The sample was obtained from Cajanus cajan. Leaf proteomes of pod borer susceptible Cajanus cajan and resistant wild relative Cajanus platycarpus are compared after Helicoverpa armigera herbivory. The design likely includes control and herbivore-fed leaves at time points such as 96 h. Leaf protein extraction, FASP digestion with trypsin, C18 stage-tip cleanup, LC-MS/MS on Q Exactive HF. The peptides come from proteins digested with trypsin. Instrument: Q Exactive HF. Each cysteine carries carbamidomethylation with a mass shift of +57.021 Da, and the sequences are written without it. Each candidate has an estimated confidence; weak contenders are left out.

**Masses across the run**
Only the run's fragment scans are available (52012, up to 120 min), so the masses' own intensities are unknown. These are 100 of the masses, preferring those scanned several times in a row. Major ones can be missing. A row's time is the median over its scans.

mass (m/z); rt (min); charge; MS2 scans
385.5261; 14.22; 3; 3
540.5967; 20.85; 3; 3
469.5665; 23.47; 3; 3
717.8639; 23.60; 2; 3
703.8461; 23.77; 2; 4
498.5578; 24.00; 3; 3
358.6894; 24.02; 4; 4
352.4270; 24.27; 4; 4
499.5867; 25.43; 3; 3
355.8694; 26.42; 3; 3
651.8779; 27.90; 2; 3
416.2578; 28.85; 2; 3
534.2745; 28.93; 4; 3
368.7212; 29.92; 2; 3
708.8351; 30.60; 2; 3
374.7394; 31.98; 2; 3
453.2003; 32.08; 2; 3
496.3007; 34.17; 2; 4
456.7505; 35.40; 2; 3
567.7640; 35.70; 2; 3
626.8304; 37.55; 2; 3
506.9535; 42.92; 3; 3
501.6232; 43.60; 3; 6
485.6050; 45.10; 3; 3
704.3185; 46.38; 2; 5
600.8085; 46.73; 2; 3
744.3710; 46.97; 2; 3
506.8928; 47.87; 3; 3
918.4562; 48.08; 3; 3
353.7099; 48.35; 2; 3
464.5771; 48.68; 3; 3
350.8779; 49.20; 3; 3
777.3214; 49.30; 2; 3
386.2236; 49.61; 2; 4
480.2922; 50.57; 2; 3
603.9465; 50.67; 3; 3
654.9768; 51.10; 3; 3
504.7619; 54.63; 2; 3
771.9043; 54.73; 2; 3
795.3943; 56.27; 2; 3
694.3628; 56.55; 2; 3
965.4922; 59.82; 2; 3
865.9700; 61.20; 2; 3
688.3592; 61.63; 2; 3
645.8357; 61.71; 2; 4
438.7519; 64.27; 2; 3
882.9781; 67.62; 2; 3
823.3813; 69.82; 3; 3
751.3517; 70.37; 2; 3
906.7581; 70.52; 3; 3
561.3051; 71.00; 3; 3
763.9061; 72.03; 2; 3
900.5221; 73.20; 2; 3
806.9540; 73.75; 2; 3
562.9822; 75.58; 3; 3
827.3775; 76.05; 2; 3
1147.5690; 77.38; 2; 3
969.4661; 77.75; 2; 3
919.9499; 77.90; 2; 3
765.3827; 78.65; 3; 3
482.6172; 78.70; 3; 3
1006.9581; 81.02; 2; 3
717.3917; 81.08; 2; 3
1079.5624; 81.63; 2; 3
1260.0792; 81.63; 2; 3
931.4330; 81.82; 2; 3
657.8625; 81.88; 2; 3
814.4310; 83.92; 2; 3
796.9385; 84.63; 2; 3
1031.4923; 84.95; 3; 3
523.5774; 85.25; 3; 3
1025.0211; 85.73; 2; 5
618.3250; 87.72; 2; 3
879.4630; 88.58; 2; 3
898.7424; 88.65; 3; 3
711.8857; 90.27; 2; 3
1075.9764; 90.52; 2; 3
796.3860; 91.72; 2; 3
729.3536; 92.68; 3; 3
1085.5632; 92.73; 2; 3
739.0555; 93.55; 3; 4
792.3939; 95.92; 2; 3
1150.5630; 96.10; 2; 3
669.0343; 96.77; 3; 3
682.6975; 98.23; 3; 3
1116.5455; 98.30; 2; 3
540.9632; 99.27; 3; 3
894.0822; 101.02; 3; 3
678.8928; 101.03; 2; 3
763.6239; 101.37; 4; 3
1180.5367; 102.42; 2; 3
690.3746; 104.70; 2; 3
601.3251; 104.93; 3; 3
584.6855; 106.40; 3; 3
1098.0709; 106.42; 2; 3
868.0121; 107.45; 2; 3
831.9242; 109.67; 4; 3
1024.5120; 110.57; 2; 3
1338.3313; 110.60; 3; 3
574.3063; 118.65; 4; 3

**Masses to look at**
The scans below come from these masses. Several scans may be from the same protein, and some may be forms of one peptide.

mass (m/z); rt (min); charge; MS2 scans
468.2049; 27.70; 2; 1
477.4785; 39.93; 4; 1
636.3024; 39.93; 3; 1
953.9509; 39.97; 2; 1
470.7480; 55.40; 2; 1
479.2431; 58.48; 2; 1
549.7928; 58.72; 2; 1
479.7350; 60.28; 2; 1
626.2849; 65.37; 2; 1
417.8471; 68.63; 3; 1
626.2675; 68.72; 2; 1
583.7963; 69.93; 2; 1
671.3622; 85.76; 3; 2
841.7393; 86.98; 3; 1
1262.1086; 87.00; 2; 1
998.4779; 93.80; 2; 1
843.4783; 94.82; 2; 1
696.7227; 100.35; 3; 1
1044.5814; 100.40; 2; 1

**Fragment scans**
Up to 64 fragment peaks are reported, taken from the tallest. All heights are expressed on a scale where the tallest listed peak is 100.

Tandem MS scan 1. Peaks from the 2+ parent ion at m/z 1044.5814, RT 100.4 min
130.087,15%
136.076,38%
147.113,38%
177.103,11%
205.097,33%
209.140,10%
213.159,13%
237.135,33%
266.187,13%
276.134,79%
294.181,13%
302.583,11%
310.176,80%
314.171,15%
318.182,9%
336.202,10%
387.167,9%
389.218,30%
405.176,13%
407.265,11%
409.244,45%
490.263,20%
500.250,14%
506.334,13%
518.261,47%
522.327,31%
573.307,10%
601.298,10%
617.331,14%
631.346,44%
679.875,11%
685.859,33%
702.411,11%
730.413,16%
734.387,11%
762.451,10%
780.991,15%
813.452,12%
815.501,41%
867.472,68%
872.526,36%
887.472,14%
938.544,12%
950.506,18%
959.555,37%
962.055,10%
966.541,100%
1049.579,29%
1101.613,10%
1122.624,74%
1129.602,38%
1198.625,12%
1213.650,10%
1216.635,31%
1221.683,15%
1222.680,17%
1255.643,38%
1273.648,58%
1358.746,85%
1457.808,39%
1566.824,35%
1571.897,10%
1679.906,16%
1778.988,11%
Likeliest peptide: GFALEIVHVYSGPPVIVYK 0.99
What each peak is: y1 at 147.113; y2 at 310.176; y3 at 409.244; y4 at 522.327; y7 at 815.501; y8 at 872.526; y9 at 959.555; y10 at 1122.624; y11 at 1221.683; y12 at 1358.746; y12(2+) at 679.875; y13 at 1457.808; b2 at 205.097; b3 at 276.134; b4 at 389.218; b5 at 518.261; b6 at 631.346; b7 at 730.413; b8 at 867.472; b9 at 966.541; b10 at 1129.602; b11 at 1216.635; b12 at 1273.648; b13(2+) at 685.859; b14(2+) at 734.387; b15 at 1566.824; b16 at 1679.906; b17 at 1778.988; y1-NH3 at 130.087; b5-H2O at 500.250; b11-H2O at 1198.625; b12-H2O at 1255.643; a2 at 177.103; a5 at 490.263; a9 at 938.544; a10 at 1101.613; int(VH-CO) at 209.140; int(IV) at 213.159; int(VH) at 237.135; int(PPV) at 294.181; int(ALE) at 314.171; int(VHV) at 336.202; int(YSGP) at 405.176; int(PPVI) at 407.265; int(PPVIV) at 506.334; immonium Y at 136.076; y11+i at 1222.680

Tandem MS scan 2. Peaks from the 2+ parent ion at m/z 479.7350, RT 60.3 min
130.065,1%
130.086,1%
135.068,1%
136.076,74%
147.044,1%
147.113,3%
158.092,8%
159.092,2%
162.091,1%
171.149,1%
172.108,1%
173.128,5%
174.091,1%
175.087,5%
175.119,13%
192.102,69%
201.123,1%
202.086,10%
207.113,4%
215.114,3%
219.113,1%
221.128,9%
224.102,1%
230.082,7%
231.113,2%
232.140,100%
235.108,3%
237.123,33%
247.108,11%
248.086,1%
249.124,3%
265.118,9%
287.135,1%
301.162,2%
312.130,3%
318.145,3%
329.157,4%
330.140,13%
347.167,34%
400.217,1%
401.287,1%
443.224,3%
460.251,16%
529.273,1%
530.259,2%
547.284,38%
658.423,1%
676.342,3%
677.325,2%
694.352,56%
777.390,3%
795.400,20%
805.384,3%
Likeliest peptide: YTFSLN[+0.9840]GR 0.99
What each peak is: y1 at 175.119; y2 at 232.140; y3 at 347.167; y4 at 460.251; y5 at 547.284; y6 at 694.352; y7 at 795.400; b2 at 265.118; y1-NH3 at 158.092; y2-NH3 at 215.114; y3-H2O at 329.157; y3-NH3 at 330.140; y4-NH3 at 443.224; y5-H2O at 529.273; y5-NH3 at 530.259; y6-H2O at 676.342; y6-NH3 at 677.325; y7-H2O at 777.390; b2-H2O at 247.108; a2 at 237.123; int(SL-CO) at 173.128; int(SL) at 201.123; int(FS-CO) at 207.113; int(TF-CO) at 221.128; int(TF-H2O) at 231.113; int(FS) at 235.108; int(TF) at 249.124; immonium Y at 136.076

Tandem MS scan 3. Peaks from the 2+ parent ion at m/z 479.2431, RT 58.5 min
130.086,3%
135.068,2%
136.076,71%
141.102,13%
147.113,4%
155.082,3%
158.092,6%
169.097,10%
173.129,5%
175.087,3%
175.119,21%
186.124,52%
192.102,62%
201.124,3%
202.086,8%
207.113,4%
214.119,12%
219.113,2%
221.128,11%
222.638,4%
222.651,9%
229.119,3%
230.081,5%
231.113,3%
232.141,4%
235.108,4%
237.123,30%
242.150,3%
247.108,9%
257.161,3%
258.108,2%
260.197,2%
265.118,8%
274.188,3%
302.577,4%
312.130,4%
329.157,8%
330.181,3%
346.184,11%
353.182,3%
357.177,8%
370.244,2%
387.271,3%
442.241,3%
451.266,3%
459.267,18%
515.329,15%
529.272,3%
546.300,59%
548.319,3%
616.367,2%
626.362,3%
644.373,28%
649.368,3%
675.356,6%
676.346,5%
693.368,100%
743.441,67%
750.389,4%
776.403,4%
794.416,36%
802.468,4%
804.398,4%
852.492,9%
Relative to scan 2, this peptide measures about 0.98 Da lighter. Shared peaks include scan 2's b2, y1 and y2. Moved by the same mass: that scan's y3 to 346.184, y4 to 459.267, y5 to 546.300, y6 to 693.368, y7 to 794.416.
Likeliest peptide: YTFSLNGR 0.99
What each peak is: y1 at 175.119; y2 at 232.141; y3 at 346.184; y4 at 459.267; y5 at 546.300; y6 at 693.368; y7 at 794.416; b2 at 265.118; y1-NH3 at 158.092; y3-NH3 at 329.157; y4-NH3 at 442.241; y5-NH3 at 529.272; y6-H2O at 675.356; y6-NH3 at 676.346; y7-H2O at 776.403; b2-H2O at 247.108; a2 at 237.123; int(SL-CO) at 173.129; int(SL) at 201.124; int(FS-CO) at 207.113; int(FS) at 235.108; immonium Y at 136.076

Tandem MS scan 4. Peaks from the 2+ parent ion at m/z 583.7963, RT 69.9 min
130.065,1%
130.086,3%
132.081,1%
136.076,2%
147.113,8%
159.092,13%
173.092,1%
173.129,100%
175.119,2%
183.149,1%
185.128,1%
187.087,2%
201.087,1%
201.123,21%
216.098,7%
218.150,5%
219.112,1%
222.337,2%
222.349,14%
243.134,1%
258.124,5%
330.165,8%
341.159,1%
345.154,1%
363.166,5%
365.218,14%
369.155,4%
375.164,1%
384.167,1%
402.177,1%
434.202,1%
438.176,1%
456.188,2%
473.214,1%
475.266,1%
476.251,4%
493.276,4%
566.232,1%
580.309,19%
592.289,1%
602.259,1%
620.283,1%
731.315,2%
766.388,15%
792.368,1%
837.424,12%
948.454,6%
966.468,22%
Likeliest peptide: SIEAWSQFAK 0.99
What each peak is: y1 at 147.113; y2 at 218.150; y3 at 365.218; y4 at 493.276; y5 at 580.309; y6 at 766.388; y7 at 837.424; y8 at 966.468; b2 at 201.123; b3 at 330.165; y1-NH3 at 130.086; y4-H2O at 475.266; y4-NH3 at 476.251; y8-H2O at 948.454; a2 at 173.129; int(EA-CO) at 173.092; int(EA) at 201.087; int(SQ) at 216.098; int(FA) at 219.112; int(IE) at 243.134; int(AW) at 258.124; int(AWS) at 345.154; int(SQF) at 363.166; int(WSQ-H2O) at 384.167; int(WSQ) at 402.177; int(SQFA) at 434.202; int(AWSQ) at 473.214; immonium W at 159.092

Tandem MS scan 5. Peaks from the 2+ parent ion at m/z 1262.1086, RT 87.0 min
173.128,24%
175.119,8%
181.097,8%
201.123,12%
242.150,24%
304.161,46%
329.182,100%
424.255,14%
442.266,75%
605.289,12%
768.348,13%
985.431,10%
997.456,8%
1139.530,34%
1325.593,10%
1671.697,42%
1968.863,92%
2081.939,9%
Likeliest peptide: SIQLLPTVGCEADAATQYSVDER 0.99
What each peak is: y1 at 175.119; y2 at 304.161; y5 at 605.289; y6 at 768.348; y8 at 997.456; y10 at 1139.530; y12 at 1325.593; y15 at 1671.697; y18 at 1968.863; y19 at 2081.939; b2 at 201.123; b3 at 329.182; b4 at 442.266; b4-H2O at 424.255; a2 at 173.128; int(IQ) at 242.150

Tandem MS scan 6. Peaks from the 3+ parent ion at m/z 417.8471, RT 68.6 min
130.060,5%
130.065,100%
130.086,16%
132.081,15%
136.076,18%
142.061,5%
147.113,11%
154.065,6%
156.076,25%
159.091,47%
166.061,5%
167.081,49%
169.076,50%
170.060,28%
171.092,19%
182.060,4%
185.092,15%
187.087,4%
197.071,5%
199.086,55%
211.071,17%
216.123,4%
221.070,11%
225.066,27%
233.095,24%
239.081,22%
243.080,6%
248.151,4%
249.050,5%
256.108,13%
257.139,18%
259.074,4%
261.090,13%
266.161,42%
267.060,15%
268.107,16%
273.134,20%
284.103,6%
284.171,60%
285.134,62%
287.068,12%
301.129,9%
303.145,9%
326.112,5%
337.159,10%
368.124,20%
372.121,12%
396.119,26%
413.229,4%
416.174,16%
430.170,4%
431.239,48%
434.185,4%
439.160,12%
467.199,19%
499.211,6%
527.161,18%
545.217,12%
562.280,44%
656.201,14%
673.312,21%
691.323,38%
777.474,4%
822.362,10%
Likeliest peptide: NWEMEMFHK 0.99
What each peak is: y1 at 147.113; y2 at 284.171; y3 at 431.239; y3(2+) at 216.123; y4 at 562.280; y5 at 691.323; y6 at 822.362; b2 at 301.129; b3 at 430.170; y1-NH3 at 130.086; y2-H2O at 266.161; y3-H2O at 413.229; y5-H2O at 673.312; y5-H2O(2+) at 337.159; y7-H2O(2+) at 467.199; b2-NH3 at 284.103; a2 at 273.134; int(MFH) at 416.174; int(EMFH) at 545.217; immonium W at 159.091

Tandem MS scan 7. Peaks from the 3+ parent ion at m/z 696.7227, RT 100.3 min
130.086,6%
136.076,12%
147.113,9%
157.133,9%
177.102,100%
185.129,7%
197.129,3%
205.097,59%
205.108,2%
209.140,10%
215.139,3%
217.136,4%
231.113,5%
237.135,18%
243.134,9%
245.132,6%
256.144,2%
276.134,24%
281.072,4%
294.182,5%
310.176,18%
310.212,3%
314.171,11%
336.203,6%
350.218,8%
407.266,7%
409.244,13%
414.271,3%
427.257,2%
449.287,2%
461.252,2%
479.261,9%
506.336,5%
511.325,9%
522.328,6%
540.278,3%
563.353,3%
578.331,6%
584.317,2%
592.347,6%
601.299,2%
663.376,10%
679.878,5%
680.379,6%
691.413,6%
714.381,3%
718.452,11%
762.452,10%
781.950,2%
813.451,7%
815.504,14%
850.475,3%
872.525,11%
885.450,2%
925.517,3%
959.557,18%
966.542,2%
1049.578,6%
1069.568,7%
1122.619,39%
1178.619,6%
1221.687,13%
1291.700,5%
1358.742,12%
The same neutral mass as scan 1, in a different charge state and at about the same time. The peaks in common include scan 1's y4, y7, y8, y9, y10, y11, y12 and y12(2+).
Likeliest peptide: GFALEIVHVYSGPPVIVYK 0.99
What each peak is: y1 at 147.113; y2 at 310.176; y3 at 409.244; y4 at 522.328; y6 at 718.452; y7 at 815.504; y8 at 872.525; y9 at 959.557; y10 at 1122.619; y11 at 1221.687; y12 at 1358.742; y12(2+) at 679.878; y15(2+) at 850.475; b2 at 205.097; b3 at 276.134; b9 at 966.542; y1-NH3 at 130.086; a2 at 177.102; int(AL-CO) at 157.133; int(AL) at 185.129; int(PV) at 197.129; int(VH-CO) at 209.140; int(LE-CO) at 215.139; int(VH) at 237.135; int(LE) at 243.134; int(PPV) at 294.182; int(PVI) at 310.212; int(ALE) at 314.171; int(VHV) at 336.203; int(IVH) at 350.218; int(PPVI) at 407.266; int(ALEI) at 427.257; int(IVHV) at 449.287; int(EIVH) at 479.261; int(PPVIV) at 506.336; immonium Y at 136.076; y12(2+)+i at 680.379

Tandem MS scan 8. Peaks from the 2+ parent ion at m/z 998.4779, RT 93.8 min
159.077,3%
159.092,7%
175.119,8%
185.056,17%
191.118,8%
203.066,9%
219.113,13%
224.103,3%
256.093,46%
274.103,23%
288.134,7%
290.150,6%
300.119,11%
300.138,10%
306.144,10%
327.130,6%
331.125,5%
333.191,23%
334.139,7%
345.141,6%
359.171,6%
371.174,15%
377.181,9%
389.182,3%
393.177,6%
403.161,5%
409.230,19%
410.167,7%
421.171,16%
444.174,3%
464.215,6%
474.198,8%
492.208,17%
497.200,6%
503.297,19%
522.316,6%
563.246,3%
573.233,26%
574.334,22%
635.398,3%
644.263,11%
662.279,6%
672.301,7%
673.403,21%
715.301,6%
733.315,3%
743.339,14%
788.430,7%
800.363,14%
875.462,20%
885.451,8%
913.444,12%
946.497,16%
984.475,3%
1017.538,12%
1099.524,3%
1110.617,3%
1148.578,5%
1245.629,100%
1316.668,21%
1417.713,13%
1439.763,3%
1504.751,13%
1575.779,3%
Likeliest peptide: DSAFASTAPMAASDVAGIWK 0.99
What each peak is: y2 at 333.191; y4 at 503.297; y5 at 574.334; y6 at 673.403; y7 at 788.430; y8 at 875.462; y9 at 946.497; y10 at 1017.538; y11 at 1148.578; y12 at 1245.629; y13 at 1316.668; y14 at 1417.713; y15 at 1504.751; y16 at 1575.779; b2 at 203.066; b3 at 274.103; b4 at 421.171; b5 at 492.208; b2-H2O at 185.056; b3-H2O at 256.093; b4-H2O at 403.161; b5-H2O at 474.198; b7-H2O at 662.279; b8-H2O at 733.315; a4 at 393.177; a5 at 464.215; int(SA) at 159.077; int(AF-CO) at 191.118; int(AF) at 219.113; int(SAF-H2O) at 288.134; int(AFA) at 290.150; int(APM) at 300.138; int(SAF) at 306.144; int(AASD) at 345.141; int(APMA) at 371.174; int(SAFA) at 377.181; int(PMAASD) at 573.233; immonium W at 159.092

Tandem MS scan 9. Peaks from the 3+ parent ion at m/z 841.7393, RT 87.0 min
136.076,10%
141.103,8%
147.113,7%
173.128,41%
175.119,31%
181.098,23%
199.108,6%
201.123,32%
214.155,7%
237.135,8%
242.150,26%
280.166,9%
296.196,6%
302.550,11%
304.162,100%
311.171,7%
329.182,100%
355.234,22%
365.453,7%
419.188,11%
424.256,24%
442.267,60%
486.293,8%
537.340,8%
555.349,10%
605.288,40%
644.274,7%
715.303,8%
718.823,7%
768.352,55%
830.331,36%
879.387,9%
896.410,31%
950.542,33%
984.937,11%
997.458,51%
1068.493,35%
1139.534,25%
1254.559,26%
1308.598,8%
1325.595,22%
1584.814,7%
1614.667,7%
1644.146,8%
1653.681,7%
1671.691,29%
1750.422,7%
The same neutral mass as scan 5, at another charge and at about the same time. Shared peaks include scan 5's y1, y2, y5, y6, y8, y10, y12 and y15.
Likeliest peptide: SIQLLPTVGCEADAATQYSVDER 0.99
What each peak is: y1 at 175.119; y2 at 304.162; y3 at 419.188; y5 at 605.288; y6 at 768.352; y7 at 896.410; y8 at 997.458; y9 at 1068.493; y10 at 1139.534; y11 at 1254.559; y12 at 1325.595; y14 at 1614.667; y15 at 1671.691; y18(2+) at 984.937; b2 at 201.123; b3 at 329.182; b4 at 442.267; b5 at 555.349; y7-NH3 at 879.387; y13-H2O(2+) at 718.823; y15-H2O at 1653.681; b3-H2O at 311.171; b4-H2O at 424.256; b5-H2O at 537.340; a2 at 173.128; int(PT-H2O) at 181.098; int(PT) at 199.108; int(IQ-CO) at 214.155; int(IQ) at 242.150; int(IQL) at 355.234; int(PTVGCE) at 644.274; immonium Y at 136.076

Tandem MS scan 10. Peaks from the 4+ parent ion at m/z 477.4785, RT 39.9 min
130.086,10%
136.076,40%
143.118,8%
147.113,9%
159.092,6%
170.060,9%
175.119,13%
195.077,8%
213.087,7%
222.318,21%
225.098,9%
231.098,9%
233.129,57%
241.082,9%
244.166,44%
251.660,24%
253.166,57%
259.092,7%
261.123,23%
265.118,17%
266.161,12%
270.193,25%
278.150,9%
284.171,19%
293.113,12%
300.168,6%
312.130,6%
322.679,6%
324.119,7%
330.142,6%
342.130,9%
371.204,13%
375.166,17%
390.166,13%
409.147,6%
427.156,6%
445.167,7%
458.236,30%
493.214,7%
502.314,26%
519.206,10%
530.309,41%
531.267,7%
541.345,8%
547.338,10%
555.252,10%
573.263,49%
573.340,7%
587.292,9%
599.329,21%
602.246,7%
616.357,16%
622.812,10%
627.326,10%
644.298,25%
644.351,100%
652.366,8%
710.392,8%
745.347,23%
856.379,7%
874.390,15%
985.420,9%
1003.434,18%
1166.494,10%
Likeliest peptide: LRPYNPYEETADSSHK 0.99
What each peak is: y1 at 147.113; y2 at 284.171; y3 at 371.204; y4 at 458.236; y5 at 573.263; y6 at 644.298; y7 at 745.347; y8 at 874.390; y9 at 1003.434; y10 at 1166.494; b2 at 270.193; b4 at 530.309; b5 at 644.351; b5(2+) at 322.679; y1-NH3 at 130.086; y2-H2O at 266.161; y5-H2O at 555.252; y8-H2O at 856.379; y9-H2O at 985.420; y9-H2O(2+) at 493.214; b2-NH3 at 253.166; b3-H2O(2+) at 175.119; b5-NH3 at 627.326; a4 at 502.314; a5 at 616.357; int(ET-H2O) at 213.087; int(SH) at 225.098; int(ET) at 231.098; int(PY-CO) at 233.129; int(EE-H2O) at 241.082; int(EE) at 259.092; int(PY) at 261.123; int(YE-CO) at 265.118; int(YE) at 293.113; int(SSH) at 312.130; int(PYN) at 375.166; int(PYE) at 390.166; int(DSSH) at 427.156; int(PYEE) at 519.206; int(RPYN) at 531.267; immonium Y at 136.076

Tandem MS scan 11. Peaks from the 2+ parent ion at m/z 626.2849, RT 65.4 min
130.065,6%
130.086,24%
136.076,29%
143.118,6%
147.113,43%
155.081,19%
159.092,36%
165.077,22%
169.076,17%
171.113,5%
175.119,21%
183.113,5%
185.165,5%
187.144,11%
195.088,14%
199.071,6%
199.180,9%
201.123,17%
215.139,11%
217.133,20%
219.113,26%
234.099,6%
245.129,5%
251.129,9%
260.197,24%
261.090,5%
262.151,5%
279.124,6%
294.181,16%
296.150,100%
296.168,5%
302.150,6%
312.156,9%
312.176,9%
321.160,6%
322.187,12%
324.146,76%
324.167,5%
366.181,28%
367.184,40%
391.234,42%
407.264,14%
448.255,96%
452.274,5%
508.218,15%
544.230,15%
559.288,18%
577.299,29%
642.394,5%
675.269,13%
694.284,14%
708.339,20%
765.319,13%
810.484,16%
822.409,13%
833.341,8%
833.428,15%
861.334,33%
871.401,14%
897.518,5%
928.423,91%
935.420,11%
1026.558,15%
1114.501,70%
Likeliest peptide: HWGYMEGPFK 0.99
What each peak is: y1 at 147.113; y2 at 294.181; y3 at 391.234; y4 at 448.255; y5 at 577.299; y6 at 708.339; y7 at 871.401; y8 at 928.423; y9 at 1114.501; b2 at 324.146; b4 at 544.230; b5 at 675.269; b7 at 861.334; y1-NH3 at 130.086; y5-H2O at 559.288; a2 at 296.150; a7 at 833.341; int(GP) at 155.081; int(PF-CO) at 217.133; int(PF) at 245.129; int(ME) at 261.090; int(GPF) at 302.150; immonium Y at 136.076; immonium W at 159.092

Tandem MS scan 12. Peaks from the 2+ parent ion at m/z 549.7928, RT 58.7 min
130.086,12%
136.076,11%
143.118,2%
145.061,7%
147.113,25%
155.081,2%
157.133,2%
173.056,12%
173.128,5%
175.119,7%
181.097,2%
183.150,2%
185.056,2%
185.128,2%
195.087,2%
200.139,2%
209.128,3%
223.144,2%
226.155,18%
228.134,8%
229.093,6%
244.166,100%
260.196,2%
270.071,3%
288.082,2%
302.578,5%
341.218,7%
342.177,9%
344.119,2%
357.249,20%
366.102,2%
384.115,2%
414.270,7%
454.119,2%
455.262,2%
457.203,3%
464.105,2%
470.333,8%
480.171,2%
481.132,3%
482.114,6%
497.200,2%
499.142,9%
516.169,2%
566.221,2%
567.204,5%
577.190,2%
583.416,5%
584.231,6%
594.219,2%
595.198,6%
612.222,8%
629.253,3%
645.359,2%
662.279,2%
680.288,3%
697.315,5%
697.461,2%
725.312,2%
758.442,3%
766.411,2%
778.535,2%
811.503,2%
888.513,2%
Likeliest peptide: DGDNNILLPK 0.99
What each peak is: y1 at 147.113; y2 at 244.166; y3 at 357.249; y4 at 470.333; y5 at 583.416; y6 at 697.461; y7 at 811.503; b2 at 173.056; b3 at 288.082; b5 at 516.169; b6 at 629.253; y1-NH3 at 130.086; y2-H2O at 226.155; b3-H2O at 270.071; b4-H2O at 384.115; b5-NH3 at 499.142; b6-NH3 at 612.222; b7-NH3 at 725.312; a2 at 145.061; int(NI-CO) at 200.139; int(NI) at 228.134; int(NN) at 229.093; int(NIL) at 341.218; int(NNI) at 342.177; int(DNN) at 344.119; int(NNIL) at 455.262; int(DNNI) at 457.203

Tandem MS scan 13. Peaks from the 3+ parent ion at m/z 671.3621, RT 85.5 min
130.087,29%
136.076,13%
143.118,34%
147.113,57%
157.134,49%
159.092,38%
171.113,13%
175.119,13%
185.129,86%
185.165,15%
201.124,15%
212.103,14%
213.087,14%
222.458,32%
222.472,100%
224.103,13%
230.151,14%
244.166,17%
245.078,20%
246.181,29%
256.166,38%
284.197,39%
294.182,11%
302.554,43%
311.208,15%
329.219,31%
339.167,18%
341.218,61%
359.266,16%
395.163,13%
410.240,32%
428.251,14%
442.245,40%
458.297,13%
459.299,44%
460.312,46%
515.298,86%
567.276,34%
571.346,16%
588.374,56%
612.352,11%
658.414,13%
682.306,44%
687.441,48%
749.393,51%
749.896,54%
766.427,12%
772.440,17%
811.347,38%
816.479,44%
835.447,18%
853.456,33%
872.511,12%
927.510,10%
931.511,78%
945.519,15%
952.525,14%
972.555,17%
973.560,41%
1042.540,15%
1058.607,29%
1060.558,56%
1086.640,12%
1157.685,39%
Likeliest peptide: TKVWPPGSVEDEVQTLVK 0.99
What each peak is: y1 at 147.113; y2 at 246.181; y3 at 359.266; y4 at 460.312; y5 at 588.374; y6 at 687.441; y7 at 816.479; y8 at 931.511; y9 at 1060.558; y14(2+) at 749.393; b2 at 230.151; b3 at 329.219; b4 at 515.298; b5 at 612.352; b7 at 766.427; b8 at 853.456; b9 at 952.525; y1-NH3 at 130.087; y5-NH3 at 571.346; y9-H2O at 1042.540; b3-H2O at 311.208; b8-H2O at 835.447; int(ED) at 245.078; int(PPGS) at 339.167; int(PPGSVE) at 567.276; immonium W at 159.092; y14(2+)+i at 749.896

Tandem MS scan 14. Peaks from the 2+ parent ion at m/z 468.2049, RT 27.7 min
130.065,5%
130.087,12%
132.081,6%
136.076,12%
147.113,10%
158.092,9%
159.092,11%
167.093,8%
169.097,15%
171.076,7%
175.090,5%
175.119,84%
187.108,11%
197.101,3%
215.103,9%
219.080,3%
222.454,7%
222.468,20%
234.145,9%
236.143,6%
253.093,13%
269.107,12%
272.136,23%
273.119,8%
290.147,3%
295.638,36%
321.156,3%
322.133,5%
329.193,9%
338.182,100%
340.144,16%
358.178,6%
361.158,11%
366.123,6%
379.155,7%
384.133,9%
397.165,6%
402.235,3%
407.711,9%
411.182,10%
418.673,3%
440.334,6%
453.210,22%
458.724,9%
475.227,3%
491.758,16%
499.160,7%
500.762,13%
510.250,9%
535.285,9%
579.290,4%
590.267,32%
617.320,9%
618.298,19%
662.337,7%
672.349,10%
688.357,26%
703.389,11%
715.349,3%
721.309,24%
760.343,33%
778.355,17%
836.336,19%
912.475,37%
Likeliest peptide: VDMHDYR 0.99
What each peak is: y1 at 175.119; y2 at 338.182; y3 at 453.210; y4 at 590.267; y4(2+) at 295.638; y5 at 721.309; y5(2+) at 361.158; y6 at 836.336; y6(2+) at 418.673; b2 at 215.103; y1-NH3 at 158.092; y2-NH3 at 321.156; a2 at 187.108; int(HD) at 253.093; int(MH) at 269.107; int(DMH) at 384.133; int(DMHD) at 499.160; immonium Y at 136.076

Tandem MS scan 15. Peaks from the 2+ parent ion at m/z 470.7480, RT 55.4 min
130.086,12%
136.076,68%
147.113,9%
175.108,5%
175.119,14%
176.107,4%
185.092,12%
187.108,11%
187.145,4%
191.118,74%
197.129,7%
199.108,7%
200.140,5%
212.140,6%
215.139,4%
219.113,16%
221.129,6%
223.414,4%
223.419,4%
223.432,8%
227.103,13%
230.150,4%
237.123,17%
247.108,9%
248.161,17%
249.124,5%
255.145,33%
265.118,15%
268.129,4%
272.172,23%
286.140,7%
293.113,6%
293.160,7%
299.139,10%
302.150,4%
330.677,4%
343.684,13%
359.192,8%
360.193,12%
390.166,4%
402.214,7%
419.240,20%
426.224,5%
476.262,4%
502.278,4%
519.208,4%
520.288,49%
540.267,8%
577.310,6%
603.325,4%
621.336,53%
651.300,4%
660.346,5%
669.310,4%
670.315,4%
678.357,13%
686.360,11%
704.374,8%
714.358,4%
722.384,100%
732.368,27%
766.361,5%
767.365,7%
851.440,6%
Likeliest peptide: AFTTTFPR 0.99
What each peak is: y1 at 175.119; y2 at 272.172; y3 at 419.240; y4 at 520.288; y5 at 621.336; y6 at 722.384; b2 at 219.113; y2-NH3 at 255.145; y3-NH3 at 402.214; y4-H2O at 502.278; y5-H2O at 603.325; y6-H2O at 704.374; y7-H2O at 851.440; y7-H2O(2+) at 426.224; b3-H2O at 302.150; a2 at 191.118; int(FT-CO) at 221.129; int(FT) at 249.124

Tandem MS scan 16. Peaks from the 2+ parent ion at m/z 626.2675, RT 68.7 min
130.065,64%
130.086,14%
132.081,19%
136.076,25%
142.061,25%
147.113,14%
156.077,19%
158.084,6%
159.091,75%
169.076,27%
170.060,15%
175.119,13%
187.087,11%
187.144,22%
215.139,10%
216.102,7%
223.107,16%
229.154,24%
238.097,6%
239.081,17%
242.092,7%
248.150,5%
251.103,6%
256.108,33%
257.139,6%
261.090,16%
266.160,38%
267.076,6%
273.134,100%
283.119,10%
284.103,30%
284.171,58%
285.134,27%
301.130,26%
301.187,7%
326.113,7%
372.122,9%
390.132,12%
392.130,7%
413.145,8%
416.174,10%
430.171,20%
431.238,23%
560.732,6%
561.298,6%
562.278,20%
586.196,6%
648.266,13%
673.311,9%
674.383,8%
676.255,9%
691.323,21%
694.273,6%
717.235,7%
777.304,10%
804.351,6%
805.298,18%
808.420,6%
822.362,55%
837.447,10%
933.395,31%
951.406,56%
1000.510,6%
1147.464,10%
The same neutral mass as scan 6, at another charge and at about the same time. Shared peaks include that scan's b2, b3, y1, y2, y3, y4, y5 and y6.
Likeliest peptide: NWEMEMFHK 0.99
What each peak is: y1 at 147.113; y2 at 284.171; y3 at 431.238; y4 at 562.278; y5 at 691.323; y6 at 822.362; y7 at 951.406; b2 at 301.130; b3 at 430.171; y1-NH3 at 130.086; y2-H2O at 266.160; y5-H2O at 673.311; y6-H2O at 804.351; y7-H2O at 933.395; y8-NH3(2+) at 560.732; b2-H2O at 283.119; b2-NH3 at 284.103; b3-NH3 at 413.145; a2 at 273.134; int(FH-CO) at 257.139; int(EM) at 261.090; int(FH) at 285.134; int(EME-H2O) at 372.122; int(EME) at 390.132; int(MEM) at 392.130; int(MFH) at 416.174; immonium W at 159.091

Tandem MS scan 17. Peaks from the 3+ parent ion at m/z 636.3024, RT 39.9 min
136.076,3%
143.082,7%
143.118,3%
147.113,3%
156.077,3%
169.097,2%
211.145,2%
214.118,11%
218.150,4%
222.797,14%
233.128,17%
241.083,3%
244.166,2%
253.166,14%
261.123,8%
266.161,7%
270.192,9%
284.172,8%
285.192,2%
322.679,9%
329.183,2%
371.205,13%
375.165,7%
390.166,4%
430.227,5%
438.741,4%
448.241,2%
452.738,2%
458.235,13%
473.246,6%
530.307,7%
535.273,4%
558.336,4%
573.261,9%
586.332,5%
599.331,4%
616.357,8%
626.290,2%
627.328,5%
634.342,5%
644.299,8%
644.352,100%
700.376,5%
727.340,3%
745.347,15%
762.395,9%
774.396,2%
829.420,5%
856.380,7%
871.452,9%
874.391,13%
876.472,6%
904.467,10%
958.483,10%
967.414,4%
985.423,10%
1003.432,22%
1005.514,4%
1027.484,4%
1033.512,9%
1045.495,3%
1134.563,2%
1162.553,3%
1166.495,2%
Same neutral mass as scan 10, in a different charge state and at about the same time. Shared peaks include scan 10's y3, y4, y5, y6, y7, y8, y9 and y10.
Likeliest peptide: LRPYNPYEETADSSHK 0.99
What each peak is: y1 at 147.113; y2 at 284.172; y3 at 371.205; y4 at 458.235; y5 at 573.261; y6 at 644.299; y7 at 745.347; y8 at 874.391; y9 at 1003.432; y10 at 1166.495; b2 at 270.192; b4 at 530.307; b5 at 644.352; b5(2+) at 322.679; b7 at 904.467; b7(2+) at 452.738; b8 at 1033.512; b9 at 1162.553; y2-H2O at 266.161; y6-H2O at 626.290; y7-H2O at 727.340; y8-H2O at 856.380; y9-H2O at 985.423; b2-NH3 at 253.166; b5-NH3 at 627.328; a5 at 616.357; a7 at 876.472; a8 at 1005.514; a9 at 1134.563; int(PY-CO) at 233.128; int(PY) at 261.123; int(PYN) at 375.165; int(PYE) at 390.166; immonium Y at 136.076

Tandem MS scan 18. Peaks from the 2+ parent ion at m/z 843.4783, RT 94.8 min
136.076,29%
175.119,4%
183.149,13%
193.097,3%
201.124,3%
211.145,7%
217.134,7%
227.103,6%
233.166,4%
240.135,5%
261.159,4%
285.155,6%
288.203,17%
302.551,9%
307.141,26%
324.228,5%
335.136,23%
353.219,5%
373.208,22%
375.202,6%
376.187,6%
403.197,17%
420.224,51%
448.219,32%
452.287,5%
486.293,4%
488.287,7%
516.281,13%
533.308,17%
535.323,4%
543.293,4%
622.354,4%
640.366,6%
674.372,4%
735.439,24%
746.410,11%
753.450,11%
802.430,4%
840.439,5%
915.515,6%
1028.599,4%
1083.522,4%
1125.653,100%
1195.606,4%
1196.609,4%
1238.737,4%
Likeliest peptide: LGGGYIPLLQTSLPEK 0.99
What each peak is: y3 at 373.208; y4 at 486.293; y6 at 674.372; y7 at 802.430; y8 at 915.515; y9 at 1028.599; y10 at 1125.653; y11 at 1238.737; b4 at 285.155; b5 at 448.219; b6-H2O at 543.293; a5 at 420.224; int(IPL) at 324.228; int(GGGY) at 335.136; int(PLLQ) at 452.287; int(PLLQTS) at 640.366; immonium Y at 136.076

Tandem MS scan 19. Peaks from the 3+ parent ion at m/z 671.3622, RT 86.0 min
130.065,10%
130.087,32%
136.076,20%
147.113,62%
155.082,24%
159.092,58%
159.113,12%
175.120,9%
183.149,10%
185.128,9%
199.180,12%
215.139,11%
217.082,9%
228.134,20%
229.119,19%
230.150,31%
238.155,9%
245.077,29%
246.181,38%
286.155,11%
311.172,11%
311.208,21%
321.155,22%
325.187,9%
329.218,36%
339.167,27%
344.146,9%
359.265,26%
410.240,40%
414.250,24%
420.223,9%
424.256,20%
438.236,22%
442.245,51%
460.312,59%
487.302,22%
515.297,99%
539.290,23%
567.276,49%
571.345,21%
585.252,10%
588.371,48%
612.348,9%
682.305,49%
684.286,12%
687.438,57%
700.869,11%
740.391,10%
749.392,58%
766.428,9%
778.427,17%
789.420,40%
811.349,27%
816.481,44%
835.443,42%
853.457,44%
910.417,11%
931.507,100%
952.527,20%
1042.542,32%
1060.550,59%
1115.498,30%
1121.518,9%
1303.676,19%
The same precursor as scan 13. Shared peaks include scan 13's y3, y4, y5, y6, y7, y8, y9 and y14(2+).
Likeliest peptide: TKVWPPGSVEDEVQTLVK 0.99
What each peak is: y1 at 147.113; y2 at 246.181; y3 at 359.265; y4 at 460.312; y5 at 588.371; y6 at 687.438; y7 at 816.481; y8 at 931.507; y9 at 1060.550; y12 at 1303.676; y13(2+) at 700.869; y14(2+) at 749.392; b2 at 230.150; b3 at 329.218; b4 at 515.297; b5 at 612.348; b7 at 766.428; b8 at 853.457; b9 at 952.527; y1-NH3 at 130.087; y5-NH3 at 571.345; y9-H2O at 1042.542; y14-H2O(2+) at 740.391; b3-H2O at 311.208; b8-H2O at 835.443; a4 at 487.302; int(PG) at 155.082; int(TL) at 215.139; int(ED-CO) at 217.082; int(VQ) at 228.134; int(VE) at 229.119; int(ED) at 245.077; int(VW) at 286.155; int(PPGS) at 339.167; int(VED) at 344.146; int(KVW) at 414.250; int(PPGSV) at 438.236; int(PPGSVE) at 567.276; int(PGSVED) at 585.252; immonium W at 159.092

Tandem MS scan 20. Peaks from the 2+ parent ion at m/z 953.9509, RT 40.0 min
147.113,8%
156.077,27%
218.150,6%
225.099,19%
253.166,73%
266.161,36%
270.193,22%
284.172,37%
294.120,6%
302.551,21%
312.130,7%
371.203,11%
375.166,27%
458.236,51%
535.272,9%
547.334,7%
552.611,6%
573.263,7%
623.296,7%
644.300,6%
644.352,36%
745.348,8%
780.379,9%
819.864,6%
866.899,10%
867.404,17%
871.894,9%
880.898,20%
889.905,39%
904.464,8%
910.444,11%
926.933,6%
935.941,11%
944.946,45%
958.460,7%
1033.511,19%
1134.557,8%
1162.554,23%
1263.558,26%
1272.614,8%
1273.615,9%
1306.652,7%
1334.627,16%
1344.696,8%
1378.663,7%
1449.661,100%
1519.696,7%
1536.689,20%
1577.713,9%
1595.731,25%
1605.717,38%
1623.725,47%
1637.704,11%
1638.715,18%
Same neutral mass as scan 17, in a different charge state and at about the same time. The peaks in common include that scan's b9, y1, y2, y3, y4, y5, y6 and y7.
Likeliest peptide: LRPYNPYEETADSSHK 0.99
What each peak is: y1 at 147.113; y2 at 284.172; y3 at 371.203; y4 at 458.236; y5 at 573.263; y6 at 644.300; y7 at 745.348; y11 at 1263.558; y14 at 1637.704; b2 at 270.193; b5 at 644.352; b7 at 904.464; b8 at 1033.511; b9 at 1162.554; b11 at 1334.627; b12 at 1449.661; b13 at 1536.689; b14 at 1623.725; b15(2+) at 880.898; y2-H2O at 266.161; b2-NH3 at 253.166; b10-H2O(2+) at 623.296; b14-H2O at 1605.717; b15-H2O(2+) at 871.894; a9 at 1134.557; a11 at 1306.652; a14 at 1595.731; prec-H2O(2+) at 944.946; int(SH) at 225.099; int(SSH-H2O) at 294.120; int(SSH) at 312.130; int(PYN) at 375.166; y14+i at 1638.715

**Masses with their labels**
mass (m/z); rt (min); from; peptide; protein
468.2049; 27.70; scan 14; VDMHDYR; Pathogen-related protein (A0A151QS45)
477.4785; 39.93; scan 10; LRPYNPYEETADSSHK; Pathogen-related protein (A0A151QS45)
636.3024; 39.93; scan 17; LRPYNPYEETADSSHK; Pathogen-related protein (A0A151QS45)
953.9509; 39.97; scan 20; LRPYNPYEETADSSHK; Pathogen-related protein (A0A151QS45)
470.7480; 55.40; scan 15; AFTTTFPR; Pathogen-related protein (A0A151QS45)
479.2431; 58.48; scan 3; YTFSLNGR; Pathogen-related protein (A0A151QS45)
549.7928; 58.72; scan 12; DGDNNILLPK; Uncharacterized protein (A0A151U6T0)
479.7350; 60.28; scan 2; YTFSLN[+0.9840]GR; Pathogen-related protein (A0A151QS45)
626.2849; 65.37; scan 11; HWGYMEGPFK; Pathogen-related protein (A0A151QS45)
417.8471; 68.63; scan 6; NWEMEMFHK; Pathogen-related protein (A0A151QS45)
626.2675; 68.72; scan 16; NWEMEMFHK; Pathogen-related protein (A0A151QS45)
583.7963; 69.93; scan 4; SIEAWSQFAK; Uncharacterized protein (A0A151U6T0)
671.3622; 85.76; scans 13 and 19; TKVWPPGSVEDEVQTLVK; Pathogen-related protein (A0A151QS45)
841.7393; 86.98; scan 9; SIQLLPTVGCEADAATQYSVDER; Uncharacterized protein (A0A151U6T0)
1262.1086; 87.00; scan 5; SIQLLPTVGCEADAATQYSVDER; Uncharacterized protein (A0A151U6T0)
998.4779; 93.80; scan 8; DSAFASTAPMAASDVAGIWK; Uncharacterized protein (A0A151U6T0)
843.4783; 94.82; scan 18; LGGGYIPLLQTSLPEK; Pathogen-related protein (A0A151QS45)
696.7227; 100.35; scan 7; GFALEIVHVYSGPPVIVYK; Pathogen-related protein (A0A151QS45)
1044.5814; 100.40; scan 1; GFALEIVHVYSGPPVIVYK; Pathogen-related protein (A0A151QS45)

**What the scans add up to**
- Scans 1, 2, 3, 6, 7, 10, 11, 13, 14, 15, 16, 17, 18, 19 and 20: 9 peptides of Pathogen-related protein (KK1_046120, A0A151QS45). These scans cover residues 23-56, 63-70, 81-139 and 142-151 of its 216 residues.
- Scans 4, 5, 8, 9 and 12: 4 peptides of Uncharacterized protein (KK1_007683, A0A151U6T0). These scans cover residues 39-48, 108-130, 220-239 and 269-278 of its 325 residues.